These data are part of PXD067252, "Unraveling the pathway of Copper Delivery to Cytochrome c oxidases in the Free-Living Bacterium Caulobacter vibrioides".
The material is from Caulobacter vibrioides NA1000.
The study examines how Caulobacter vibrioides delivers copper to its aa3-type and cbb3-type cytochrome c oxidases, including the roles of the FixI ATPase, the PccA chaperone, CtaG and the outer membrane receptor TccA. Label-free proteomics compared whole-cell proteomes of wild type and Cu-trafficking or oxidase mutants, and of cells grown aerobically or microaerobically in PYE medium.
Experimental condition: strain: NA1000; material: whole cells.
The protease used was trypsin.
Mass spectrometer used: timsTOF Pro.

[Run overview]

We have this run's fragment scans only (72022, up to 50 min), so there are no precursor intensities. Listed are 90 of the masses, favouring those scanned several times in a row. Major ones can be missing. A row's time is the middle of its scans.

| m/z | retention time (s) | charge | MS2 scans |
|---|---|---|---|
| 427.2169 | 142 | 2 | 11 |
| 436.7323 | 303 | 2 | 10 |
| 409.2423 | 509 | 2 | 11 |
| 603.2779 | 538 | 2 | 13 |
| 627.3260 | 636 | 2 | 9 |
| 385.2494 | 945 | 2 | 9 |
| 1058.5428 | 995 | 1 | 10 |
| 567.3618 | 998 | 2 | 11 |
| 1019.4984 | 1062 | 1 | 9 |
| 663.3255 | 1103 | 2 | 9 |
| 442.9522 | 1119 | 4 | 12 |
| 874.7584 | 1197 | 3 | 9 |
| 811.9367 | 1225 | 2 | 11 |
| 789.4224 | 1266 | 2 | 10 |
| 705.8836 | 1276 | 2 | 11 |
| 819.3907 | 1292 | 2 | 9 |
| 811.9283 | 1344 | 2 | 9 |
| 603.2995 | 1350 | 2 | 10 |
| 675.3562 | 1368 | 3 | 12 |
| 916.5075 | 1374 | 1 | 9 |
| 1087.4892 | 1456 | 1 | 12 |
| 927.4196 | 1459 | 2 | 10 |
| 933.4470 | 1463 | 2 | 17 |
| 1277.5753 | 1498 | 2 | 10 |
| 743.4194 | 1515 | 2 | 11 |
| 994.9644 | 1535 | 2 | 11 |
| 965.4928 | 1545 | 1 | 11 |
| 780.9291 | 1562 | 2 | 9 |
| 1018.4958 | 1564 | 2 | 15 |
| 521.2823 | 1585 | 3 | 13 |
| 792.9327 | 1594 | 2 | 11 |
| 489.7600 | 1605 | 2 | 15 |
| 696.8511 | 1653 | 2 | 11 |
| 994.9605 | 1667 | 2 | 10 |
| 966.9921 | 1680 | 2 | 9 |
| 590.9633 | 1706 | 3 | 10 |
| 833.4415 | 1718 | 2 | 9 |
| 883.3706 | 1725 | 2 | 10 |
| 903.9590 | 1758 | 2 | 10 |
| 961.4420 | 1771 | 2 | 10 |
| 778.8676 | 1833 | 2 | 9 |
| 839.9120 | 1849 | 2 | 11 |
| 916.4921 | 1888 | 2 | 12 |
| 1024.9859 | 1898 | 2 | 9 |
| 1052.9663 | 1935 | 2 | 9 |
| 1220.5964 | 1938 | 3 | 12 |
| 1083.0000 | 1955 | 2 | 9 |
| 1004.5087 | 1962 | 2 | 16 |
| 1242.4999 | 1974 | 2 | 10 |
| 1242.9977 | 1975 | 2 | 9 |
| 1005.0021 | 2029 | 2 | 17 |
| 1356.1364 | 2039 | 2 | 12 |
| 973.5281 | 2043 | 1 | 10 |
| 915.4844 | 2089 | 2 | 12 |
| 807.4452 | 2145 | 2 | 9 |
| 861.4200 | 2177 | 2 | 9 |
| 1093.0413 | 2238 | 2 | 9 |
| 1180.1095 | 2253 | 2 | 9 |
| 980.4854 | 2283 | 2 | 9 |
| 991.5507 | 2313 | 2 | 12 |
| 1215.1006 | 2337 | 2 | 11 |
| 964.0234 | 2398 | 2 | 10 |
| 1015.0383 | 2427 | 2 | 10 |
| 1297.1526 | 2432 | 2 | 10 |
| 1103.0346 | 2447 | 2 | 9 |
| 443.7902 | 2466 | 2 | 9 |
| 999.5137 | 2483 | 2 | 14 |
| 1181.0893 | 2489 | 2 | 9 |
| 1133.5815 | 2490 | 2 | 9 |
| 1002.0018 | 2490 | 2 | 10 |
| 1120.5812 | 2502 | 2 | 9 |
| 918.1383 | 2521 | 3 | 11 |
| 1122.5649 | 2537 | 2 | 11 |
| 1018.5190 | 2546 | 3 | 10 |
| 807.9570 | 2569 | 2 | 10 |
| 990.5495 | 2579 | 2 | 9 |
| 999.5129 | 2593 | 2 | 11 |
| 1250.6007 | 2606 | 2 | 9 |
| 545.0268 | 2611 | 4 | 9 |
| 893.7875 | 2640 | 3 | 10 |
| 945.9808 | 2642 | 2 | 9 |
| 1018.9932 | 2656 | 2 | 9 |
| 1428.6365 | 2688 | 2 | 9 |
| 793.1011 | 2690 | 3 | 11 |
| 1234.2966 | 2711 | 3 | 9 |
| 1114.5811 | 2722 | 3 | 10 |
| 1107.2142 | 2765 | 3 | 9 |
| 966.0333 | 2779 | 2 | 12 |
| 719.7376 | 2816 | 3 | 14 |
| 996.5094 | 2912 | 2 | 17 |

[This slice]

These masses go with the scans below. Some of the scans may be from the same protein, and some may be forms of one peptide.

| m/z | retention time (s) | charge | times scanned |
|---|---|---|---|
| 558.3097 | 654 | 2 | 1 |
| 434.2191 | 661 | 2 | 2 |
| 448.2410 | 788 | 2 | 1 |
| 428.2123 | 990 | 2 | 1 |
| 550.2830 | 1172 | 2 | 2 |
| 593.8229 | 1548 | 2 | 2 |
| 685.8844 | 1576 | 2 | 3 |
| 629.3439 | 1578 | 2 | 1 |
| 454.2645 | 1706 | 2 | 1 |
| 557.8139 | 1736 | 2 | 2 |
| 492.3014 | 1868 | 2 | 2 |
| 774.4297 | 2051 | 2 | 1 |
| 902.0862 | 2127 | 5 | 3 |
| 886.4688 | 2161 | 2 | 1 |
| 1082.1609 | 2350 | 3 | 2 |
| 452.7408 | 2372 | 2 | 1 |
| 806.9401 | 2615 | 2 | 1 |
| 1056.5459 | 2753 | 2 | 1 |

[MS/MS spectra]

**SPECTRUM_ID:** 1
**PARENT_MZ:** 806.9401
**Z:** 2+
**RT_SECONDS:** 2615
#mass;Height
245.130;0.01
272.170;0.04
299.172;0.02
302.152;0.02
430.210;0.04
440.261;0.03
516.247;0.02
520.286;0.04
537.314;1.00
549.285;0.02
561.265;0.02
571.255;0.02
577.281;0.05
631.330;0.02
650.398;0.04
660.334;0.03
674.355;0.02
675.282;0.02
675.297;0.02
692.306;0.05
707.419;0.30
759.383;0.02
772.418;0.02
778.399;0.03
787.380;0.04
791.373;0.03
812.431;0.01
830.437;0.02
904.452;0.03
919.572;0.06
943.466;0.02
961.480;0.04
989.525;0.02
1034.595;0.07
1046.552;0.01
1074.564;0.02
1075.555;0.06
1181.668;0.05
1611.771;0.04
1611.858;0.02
Plausible peptides: no reliable match
Several fragments fit a peptide of similar m/z: MLGQFDLVGIPPAPR, charge 2, m/z 805.94; its peaks: b2 245.130, y2 272.170, b3 302.152, b4 430.210, y4 440.261, y5 537.314, b5 577.281, y6 650.398, b6 692.306, y7 707.419, y9 919.572, b9 961.480, y10 1034.595, b10 1074.564, y11 1181.668

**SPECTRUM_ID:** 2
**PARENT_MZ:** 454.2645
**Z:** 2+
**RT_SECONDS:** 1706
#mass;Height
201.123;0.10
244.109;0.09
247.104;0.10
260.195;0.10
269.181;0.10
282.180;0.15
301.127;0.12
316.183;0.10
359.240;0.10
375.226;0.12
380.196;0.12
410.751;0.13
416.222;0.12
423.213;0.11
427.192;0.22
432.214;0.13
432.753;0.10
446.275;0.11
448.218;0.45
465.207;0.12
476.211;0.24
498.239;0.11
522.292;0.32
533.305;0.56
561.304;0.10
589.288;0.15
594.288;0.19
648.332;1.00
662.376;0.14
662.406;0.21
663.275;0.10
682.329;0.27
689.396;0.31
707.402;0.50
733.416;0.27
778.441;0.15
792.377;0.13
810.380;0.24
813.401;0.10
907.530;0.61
Plausible peptides:
* LSGKFDIK (0.40)
* LGSKFDIK (0.35)
Assigned peaks, taking the likeliest candidate:
260.195 → y2 +IK
375.226 → y3 +D
522.292 → y4 +F
707.402 → y6 +GK
201.123 → b2 +LS
533.305 → b5 +GKF
648.332 → b6 +D
689.396 → y6-18
448.218 → int GKFD

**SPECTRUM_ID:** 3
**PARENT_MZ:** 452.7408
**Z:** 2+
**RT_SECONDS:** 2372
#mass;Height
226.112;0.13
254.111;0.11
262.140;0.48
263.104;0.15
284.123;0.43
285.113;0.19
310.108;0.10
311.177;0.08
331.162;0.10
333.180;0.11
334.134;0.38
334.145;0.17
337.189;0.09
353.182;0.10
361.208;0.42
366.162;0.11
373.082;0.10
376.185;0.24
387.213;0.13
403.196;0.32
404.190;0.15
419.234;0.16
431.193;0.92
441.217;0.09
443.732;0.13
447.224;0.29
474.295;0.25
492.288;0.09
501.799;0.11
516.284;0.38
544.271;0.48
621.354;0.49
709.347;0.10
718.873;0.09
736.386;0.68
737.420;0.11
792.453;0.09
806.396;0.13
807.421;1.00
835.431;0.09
Plausible peptides:
* PADFIVDK (0.99)
Assigned peaks:
262.140 → y2 +DK
361.208 → y3 +V
474.295 → y4 +I
621.354 → y5 +F
736.386 → y6 +D
807.421 → y7 +A
284.123 → b3 +PAD
431.193 → b4 +F
544.271 → b5 +I
403.196 → a4
516.284 → a5
443.732 → precursor-18^2
263.104 → int DF
376.185 → int DFI
447.224 → int ADFI

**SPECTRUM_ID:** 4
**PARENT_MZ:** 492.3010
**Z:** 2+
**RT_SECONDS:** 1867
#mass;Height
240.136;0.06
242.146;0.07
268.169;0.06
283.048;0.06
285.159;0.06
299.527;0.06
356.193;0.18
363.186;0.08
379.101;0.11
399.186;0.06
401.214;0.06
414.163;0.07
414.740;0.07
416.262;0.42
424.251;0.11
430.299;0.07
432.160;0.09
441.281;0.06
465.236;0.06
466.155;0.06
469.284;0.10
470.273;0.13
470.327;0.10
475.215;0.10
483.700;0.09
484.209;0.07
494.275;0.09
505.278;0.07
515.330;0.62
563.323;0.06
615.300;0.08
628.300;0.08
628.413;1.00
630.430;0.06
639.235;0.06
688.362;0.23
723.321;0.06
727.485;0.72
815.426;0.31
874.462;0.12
Plausible peptides:
* AGQVLVAGLR (0.90)
Assigned peaks:
416.262 → y4
515.330 → y5 +V
628.413 → y6 +L
727.485 → y7 +V
356.193 → b4

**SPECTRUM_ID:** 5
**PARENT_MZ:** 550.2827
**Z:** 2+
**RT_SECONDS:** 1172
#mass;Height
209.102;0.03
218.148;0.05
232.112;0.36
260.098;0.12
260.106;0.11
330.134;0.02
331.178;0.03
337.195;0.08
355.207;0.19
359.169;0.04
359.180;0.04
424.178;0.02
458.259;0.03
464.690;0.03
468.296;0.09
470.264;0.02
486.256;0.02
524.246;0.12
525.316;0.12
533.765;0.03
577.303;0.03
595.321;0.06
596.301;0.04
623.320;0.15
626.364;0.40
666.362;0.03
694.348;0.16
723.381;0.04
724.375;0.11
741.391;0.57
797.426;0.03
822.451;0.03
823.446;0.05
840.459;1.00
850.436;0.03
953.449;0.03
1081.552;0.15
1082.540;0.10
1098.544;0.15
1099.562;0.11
Plausible peptides:
* C[Carbamidomethyl]VVDTGIHAK (0.99)
Assigned peaks:
218.148 → y2 +AK
355.207 → y3 +H
468.296 → y4 +I
525.316 → y5 +G
626.364 → y6 +T
741.391 → y7 +D
840.459 → y8 +V
470.264 → y9^2 +V
260.106 → b2 +C[Carbamidomethyl]V
359.180 → b3 +V
953.449 → b9
723.381 → y7-18
724.375 → y7-17
822.451 → y8-18
823.446 → y8-17
232.112 → a2
331.178 → a3
1099.562 → precursor
209.102 → int HA

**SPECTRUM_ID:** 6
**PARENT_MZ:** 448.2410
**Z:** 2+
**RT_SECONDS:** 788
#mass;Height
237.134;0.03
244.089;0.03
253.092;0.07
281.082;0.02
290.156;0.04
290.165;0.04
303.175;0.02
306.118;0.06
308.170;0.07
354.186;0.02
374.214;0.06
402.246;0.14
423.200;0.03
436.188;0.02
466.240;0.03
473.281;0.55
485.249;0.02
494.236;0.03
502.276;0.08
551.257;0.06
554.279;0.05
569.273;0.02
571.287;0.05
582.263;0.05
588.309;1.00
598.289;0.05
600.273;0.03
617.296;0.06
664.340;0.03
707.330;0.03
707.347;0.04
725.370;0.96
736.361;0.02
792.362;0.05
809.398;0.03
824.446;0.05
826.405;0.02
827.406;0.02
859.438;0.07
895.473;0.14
Plausible peptides:
* AVHDAGIGR (0.99)
Assigned peaks:
402.246 → y4
473.281 → y5 +A
588.309 → y6 +D
725.370 → y7 +H
824.446 → y8 +V
308.170 → b3 +AVH
423.200 → b4 +D
494.236 → b5 +A
551.257 → b6 +G
664.340 → b7 +I
571.287 → y6-17
354.186 → y7-18^2
290.165 → b3-18
466.240 → a5
895.473 → precursor
237.134 → int VH
253.092 → int HD

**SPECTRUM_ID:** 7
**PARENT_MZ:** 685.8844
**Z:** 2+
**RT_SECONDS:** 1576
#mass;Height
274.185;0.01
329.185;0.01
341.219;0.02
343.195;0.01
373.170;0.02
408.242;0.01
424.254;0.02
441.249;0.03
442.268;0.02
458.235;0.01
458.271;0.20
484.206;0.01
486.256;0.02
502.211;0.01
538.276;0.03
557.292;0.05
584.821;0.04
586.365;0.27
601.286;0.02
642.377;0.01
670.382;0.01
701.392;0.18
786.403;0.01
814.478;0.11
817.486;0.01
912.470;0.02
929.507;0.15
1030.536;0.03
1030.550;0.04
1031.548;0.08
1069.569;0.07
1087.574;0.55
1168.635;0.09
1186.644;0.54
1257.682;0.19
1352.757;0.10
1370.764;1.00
Plausible peptides:
* LAVGTDIDKPSVR (0.99)
Assigned peaks:
274.185 → y2 +VR
458.271 → y4 +PS
586.365 → y5 +K
701.392 → y6 +D
814.478 → y7 +I
929.507 → y8 +D
1030.550 → y9 +T
1087.574 → y10 +G
1186.644 → y11 +V
1257.682 → y12 +A
341.219 → b4
442.268 → b5 +T
557.292 → b6 +D
670.382 → b7 +I
441.249 → y4-17
912.470 → y8-17
1069.569 → y10-18
1168.635 → y11-18
584.821 → y11-18^2
424.254 → b5-18
642.377 → a7
1370.764 → precursor
329.185 → int AVGT
373.170 → int VGTD

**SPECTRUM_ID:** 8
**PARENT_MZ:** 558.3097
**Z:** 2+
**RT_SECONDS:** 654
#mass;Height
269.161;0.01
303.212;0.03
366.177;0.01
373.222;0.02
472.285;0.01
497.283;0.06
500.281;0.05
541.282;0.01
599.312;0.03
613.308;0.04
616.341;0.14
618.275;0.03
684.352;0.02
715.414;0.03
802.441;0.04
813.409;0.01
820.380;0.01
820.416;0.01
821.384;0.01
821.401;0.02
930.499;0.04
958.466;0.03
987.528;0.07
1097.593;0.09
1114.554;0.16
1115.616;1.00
Plausible peptides:
* KGGASVPSEKR (0.99)
Assigned peaks:
303.212 → y2 +KR
616.341 → y5 +PSE
715.414 → y6 +V
802.441 → y7 +S
930.499 → y9 +GA
987.528 → y10 +G
500.281 → b6
813.409 → b9 +PSE
599.312 → y5-17
472.285 → a6
1115.616 → precursor

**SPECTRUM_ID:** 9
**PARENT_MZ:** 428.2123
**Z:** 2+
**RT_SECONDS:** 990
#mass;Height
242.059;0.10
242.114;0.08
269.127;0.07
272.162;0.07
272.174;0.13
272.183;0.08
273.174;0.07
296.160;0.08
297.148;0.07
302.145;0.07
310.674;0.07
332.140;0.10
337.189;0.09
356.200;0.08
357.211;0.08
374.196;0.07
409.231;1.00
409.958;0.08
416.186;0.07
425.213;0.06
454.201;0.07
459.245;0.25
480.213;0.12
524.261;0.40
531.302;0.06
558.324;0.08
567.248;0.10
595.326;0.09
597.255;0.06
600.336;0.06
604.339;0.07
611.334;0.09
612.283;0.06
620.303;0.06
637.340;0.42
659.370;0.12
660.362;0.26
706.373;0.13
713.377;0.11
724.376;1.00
Plausible peptides:
* MSLDHPR (0.99)
Assigned peaks:
272.174 → y2 +PR
409.231 → y3 +H
524.261 → y4 +D
637.340 → y5 +L
724.376 → y6 +S
706.373 → y6-18

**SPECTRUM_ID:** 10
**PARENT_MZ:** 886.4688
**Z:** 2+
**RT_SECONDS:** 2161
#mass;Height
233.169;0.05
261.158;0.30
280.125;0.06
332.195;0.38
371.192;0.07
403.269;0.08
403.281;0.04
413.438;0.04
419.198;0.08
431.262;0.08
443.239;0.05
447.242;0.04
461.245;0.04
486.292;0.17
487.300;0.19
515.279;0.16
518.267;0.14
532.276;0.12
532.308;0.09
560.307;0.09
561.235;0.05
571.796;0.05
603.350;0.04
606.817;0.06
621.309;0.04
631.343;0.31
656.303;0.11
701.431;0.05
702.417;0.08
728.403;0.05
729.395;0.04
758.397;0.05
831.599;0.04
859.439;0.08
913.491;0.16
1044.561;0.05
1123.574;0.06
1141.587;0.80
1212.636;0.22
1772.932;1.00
Plausible peptides:
* LFAVEAPMPDSKPELK (0.99)
Assigned peaks:
486.292 → y4
701.431 → y6 +SK
913.491 → y8 +PD
1141.587 → y10 +PM
1212.636 → y11 +A
606.817 → y11^2
261.158 → b2 +LF
332.195 → b3 +A
431.262 → b4 +V
560.307 → b5 +E
631.343 → b6 +A
728.403 → b7 +P
859.439 → b8 +M
1123.574 → y10-18
233.169 → a2
403.269 → a4
532.308 → a5
603.350 → a6
371.192 → int AVEA
656.303 → int PMPDSK

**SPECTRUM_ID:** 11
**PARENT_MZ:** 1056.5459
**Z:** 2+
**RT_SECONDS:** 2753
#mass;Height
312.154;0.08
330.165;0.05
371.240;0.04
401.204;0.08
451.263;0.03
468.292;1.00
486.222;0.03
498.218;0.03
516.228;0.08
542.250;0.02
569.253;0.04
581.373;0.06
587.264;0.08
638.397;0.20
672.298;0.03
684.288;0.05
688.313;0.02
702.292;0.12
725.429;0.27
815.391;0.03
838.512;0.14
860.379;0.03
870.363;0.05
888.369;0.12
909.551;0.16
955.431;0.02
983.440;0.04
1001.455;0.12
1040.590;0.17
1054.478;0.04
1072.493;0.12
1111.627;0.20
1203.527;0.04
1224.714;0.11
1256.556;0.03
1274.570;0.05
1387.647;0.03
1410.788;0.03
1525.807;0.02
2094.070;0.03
Plausible peptides:
* DTLADADWLAMALSGLPPVR (0.99)
Assigned peaks:
371.240 → y3 +PVR
468.292 → y4 +P
581.373 → y5 +L
638.397 → y6 +G
725.429 → y7 +S
838.512 → y8 +L
909.551 → y9 +A
1040.590 → y10 +M
1111.627 → y11 +A
1224.714 → y12 +L
1410.788 → y13 +W
1525.807 → y14 +D
330.165 → b3 +DTL
401.204 → b4 +A
516.228 → b5 +D
587.264 → b6 +A
702.292 → b7 +D
888.369 → b8 +W
1001.455 → b9 +L
1072.493 → b10 +A
1203.527 → b11 +M
1274.570 → b12 +A
1387.647 → b13 +L
451.263 → y4-17
312.154 → b3-18
498.218 → b5-18
569.253 → b6-18
684.288 → b7-18
870.363 → b8-18
983.440 → b9-18
1054.478 → b10-18
1256.556 → b12-18
860.379 → a8

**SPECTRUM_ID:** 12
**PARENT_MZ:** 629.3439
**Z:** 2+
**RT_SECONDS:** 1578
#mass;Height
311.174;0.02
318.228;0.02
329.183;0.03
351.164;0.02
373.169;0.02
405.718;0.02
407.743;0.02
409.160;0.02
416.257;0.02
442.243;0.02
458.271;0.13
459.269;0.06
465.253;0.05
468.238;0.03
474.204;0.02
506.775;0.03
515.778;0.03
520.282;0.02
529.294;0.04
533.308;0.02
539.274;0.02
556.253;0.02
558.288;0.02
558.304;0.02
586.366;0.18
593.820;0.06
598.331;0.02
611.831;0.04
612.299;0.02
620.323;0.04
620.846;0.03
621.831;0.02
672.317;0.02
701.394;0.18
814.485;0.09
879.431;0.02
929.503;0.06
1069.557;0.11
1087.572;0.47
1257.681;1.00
Relative to scan 7, the neutral mass is about 113.08 Da lighter. Shared peaks include that scan's y4, y5, y6, y7, y8 and y10. Shifted by that mass: that scan's b5 to 329.183 (b4 here).
Plausible peptides:
* AVGTDIDKPSVR (0.99)
Assigned peaks:
458.271 → y4
586.366 → y5 +K
701.394 → y6 +D
814.485 → y7 +I
407.743 → y7^2
929.503 → y8 +D
465.253 → y8^2
515.778 → y9^2 +T
1087.572 → y10 +G
593.820 → y11^2 +V
329.183 → b4
672.317 → b7 +DID
506.775 → y9-18^2
1069.557 → y10-18
311.174 → b4-18
539.274 → b6-18
1257.681 → precursor
373.169 → int VGTD

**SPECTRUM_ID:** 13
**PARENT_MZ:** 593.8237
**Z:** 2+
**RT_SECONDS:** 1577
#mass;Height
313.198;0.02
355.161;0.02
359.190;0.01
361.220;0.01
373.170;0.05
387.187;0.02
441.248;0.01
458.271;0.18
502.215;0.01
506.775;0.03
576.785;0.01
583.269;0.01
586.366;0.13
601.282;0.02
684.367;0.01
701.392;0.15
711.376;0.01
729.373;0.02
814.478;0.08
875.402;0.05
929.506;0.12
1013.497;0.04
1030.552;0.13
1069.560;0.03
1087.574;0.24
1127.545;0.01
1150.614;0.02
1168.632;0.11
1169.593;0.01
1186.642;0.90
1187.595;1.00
Relative to scan 12, the neutral mass is about 71.04 Da lighter. Shared peaks include that scan's y4, y5, y6, y7, y8 and y10. Shifted by that mass: that scan's b7 to 601.282 (b6 here).
Plausible peptides:
* VGTDIDKPSVR (0.99)
Assigned peaks:
361.220 → y3 +SVR
458.271 → y4 +P
586.366 → y5 +K
701.392 → y6 +D
814.478 → y7 +I
929.506 → y8 +D
1030.552 → y9 +T
1087.574 → y10 +G
373.170 → b4
601.282 → b6 +ID
729.373 → b7 +K
441.248 → y4-17
684.367 → y6-17
1069.560 → y10-18
355.161 → b4-18
583.269 → b6-18
1186.642 → precursor
387.187 → int GTDI

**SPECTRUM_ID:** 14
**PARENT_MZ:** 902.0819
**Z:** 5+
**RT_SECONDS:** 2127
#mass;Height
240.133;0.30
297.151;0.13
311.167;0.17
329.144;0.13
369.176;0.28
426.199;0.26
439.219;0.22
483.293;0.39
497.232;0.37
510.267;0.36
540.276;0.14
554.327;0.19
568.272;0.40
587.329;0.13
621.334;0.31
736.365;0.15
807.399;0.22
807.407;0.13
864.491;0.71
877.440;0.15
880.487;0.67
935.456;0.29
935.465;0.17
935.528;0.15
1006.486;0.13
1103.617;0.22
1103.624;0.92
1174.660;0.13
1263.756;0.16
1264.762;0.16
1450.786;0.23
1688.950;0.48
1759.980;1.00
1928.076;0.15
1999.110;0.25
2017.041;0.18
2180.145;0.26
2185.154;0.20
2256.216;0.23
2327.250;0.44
Plausible peptides: unassigned

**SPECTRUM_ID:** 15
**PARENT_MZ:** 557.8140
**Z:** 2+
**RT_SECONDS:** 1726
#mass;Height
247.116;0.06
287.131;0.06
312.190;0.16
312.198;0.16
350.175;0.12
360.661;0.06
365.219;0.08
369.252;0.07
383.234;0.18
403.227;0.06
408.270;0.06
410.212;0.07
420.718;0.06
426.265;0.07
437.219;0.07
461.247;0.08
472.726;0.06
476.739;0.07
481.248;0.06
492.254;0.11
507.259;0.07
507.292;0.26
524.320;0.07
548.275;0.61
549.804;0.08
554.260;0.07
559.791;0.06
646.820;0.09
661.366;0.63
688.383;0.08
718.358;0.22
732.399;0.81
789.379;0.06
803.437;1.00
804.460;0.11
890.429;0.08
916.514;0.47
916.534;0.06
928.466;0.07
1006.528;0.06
Plausible peptides:
* TPLAALSAQSR (0.99)
Assigned peaks:
461.247 → y4
548.275 → y5 +S
661.366 → y6 +L
732.399 → y7 +A
803.437 → y8 +A
916.514 → y9 +L
507.292 → y10^2 +P
312.190 → b3 +TPL
383.234 → b4 +A
365.219 → b4-18
369.252 → int LAAL

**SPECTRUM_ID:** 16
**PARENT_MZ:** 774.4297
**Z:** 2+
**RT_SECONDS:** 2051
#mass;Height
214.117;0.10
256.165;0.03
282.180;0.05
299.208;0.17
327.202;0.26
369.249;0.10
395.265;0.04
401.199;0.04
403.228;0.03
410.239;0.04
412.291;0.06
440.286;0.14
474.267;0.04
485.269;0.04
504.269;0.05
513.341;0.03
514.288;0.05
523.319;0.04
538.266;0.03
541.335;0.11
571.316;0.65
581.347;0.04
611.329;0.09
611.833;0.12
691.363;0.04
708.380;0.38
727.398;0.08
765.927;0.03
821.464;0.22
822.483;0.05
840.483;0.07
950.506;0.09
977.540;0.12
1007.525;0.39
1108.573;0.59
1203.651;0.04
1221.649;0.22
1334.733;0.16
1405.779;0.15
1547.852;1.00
Plausible peptides:
* AAAILTGEIHPALDR (0.99)
Assigned peaks:
403.228 → y3 +LDR
474.267 → y4 +A
571.316 → y5 +P
708.380 → y6 +H
821.464 → y7 +I
950.506 → y8 +E
1007.525 → y9 +G
504.269 → y9^2
1108.573 → y10 +T
1221.649 → y11 +L
611.329 → y11^2
1334.733 → y12 +I
1405.779 → y13 +A
214.117 → b3 +AAA
327.202 → b4 +I
440.286 → b5 +L
541.335 → b6 +T
727.398 → b8 +GE
840.483 → b9 +I
977.540 → b10 +H
1203.651 → y11-18
523.319 → b6-18
299.208 → a4
412.291 → a5
513.341 → a6
1547.852 → precursor
256.165 → int AAI
282.180 → int PAL
369.249 → int AAIL
611.833 → y11^2 iso1

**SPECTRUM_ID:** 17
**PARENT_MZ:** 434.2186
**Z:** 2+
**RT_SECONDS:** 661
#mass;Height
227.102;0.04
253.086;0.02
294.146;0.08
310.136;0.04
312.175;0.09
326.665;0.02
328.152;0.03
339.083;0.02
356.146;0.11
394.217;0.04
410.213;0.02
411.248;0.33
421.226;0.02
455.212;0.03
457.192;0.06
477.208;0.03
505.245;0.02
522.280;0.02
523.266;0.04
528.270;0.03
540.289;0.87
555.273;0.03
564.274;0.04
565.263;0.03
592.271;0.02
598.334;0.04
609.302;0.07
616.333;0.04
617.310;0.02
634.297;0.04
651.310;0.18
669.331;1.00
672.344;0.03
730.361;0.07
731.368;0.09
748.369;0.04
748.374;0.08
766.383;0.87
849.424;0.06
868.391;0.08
Plausible peptides:
* TPEEVHR (0.99)
Assigned peaks:
312.175 → y2 +HR
411.248 → y3 +V
540.289 → y4 +E
669.331 → y5 +E
766.383 → y6 +P
328.152 → b3 +TPE
457.192 → b4 +E
394.217 → y3-17
522.280 → y4-18
523.266 → y4-17
748.374 → y6-18
310.136 → b3-18
227.102 → int PE
356.146 → int PEE
455.212 → int PEEV
592.271 → int PEEVH

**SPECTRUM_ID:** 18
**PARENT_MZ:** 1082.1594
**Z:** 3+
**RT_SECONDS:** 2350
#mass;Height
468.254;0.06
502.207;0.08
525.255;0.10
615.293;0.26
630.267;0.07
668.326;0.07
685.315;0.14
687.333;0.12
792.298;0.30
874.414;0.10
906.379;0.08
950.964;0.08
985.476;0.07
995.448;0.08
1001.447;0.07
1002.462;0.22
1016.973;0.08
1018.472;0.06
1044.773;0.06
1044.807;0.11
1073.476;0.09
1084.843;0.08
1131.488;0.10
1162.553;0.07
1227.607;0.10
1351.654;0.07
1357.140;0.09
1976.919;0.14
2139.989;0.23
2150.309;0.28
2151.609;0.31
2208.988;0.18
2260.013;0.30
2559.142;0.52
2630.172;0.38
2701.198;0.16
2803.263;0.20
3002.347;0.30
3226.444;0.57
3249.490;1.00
Plausible peptides:
* LEAETAADAIDNHPGLEGATYSILEEDEDR (0.90)
Assigned peaks:
792.298 → y6
1018.472 → y8 +IL
685.315 → y11^2 +TYS
2260.013 → y20
2559.142 → y23 +DAI
2630.172 → y24 +A
2701.198 → y25 +A
3002.347 → y28 +AET
615.293 → b6
985.476 → b10
874.414 → b17^2
1976.919 → b20 +GAT
2139.989 → b21 +Y
1001.447 → y8-17
668.326 → b7-18
2208.988 → b22-18

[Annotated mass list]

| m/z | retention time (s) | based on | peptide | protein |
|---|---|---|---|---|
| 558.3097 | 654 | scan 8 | KGGASVPSEKR | General stress protein GsiB (A0A0H3C7G4) |
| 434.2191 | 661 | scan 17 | TPEEVHR | DUF885 domain-containing protein (A0A0H3CAV8) |
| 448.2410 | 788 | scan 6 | AVHDAGIGR | DUF885 domain-containing protein (A0A0H3CAV8) |
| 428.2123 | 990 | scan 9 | MSLDHPR | histidine kinase (A0A0H3C7R0) |
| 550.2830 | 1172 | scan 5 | C[Carbamidomethyl]VVDTGIHAK | DUF885 domain-containing protein (A0A0H3CAV8) |
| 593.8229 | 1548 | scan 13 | VGTDIDKPSVR | prmA |
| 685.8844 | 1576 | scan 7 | LAVGTDIDKPSVR | prmA |
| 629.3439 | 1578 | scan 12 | AVGTDIDKPSVR | prmA |
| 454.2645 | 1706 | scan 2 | LSGKFDIK (only a guess) | - |
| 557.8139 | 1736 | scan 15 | TPLAALSAQSR | histidine kinase (A0A0H3C7R0) |
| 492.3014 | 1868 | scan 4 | AGQVLVAGLR | histidine kinase (A0A0H3C7R0) |
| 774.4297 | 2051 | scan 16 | AAAILTGEIHPALDR | DUF885 domain-containing protein (A0A0H3CAV8) |
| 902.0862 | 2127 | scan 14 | unknown | - |
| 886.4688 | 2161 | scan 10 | LFAVEAPMPDSKPELK | Adenine DNA glycosylase (A0A0H3C6P6) |
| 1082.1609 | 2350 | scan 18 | LEAETAADAIDNHPGLEGATYSILEEDEDR | prmA |
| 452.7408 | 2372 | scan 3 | PADFIVDK | DUF885 domain-containing protein (A0A0H3CAV8) |
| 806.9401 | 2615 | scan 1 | unknown | - |
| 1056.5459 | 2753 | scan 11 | DTLADADWLAMALSGLPPVR | prmA |

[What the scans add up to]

- Scans 3, 5, 6, 16 and 17: 5 peptides of DUF885 domain-containing protein (CCNA_03148, A0A0H3CAV8). These scans cover residues 193-200, 236-250, 262-270, 291-297 and 498-507 of its 597 residues.
- Scans 4, 9 and 15: 3 peptides of histidine kinase (CCNA_01363, A0A0H3C7R0). These scans cover residues 48-57, 209-215 and 251-261 of its 452 residues.
- Scans 7, 11, 12, 13 and 18: 5 peptides of Ribosomal protein L11 methyltransferase (prmA, Q9A838). These scans cover residues 16-45, 77-96 and 174-186 of its 288 residues.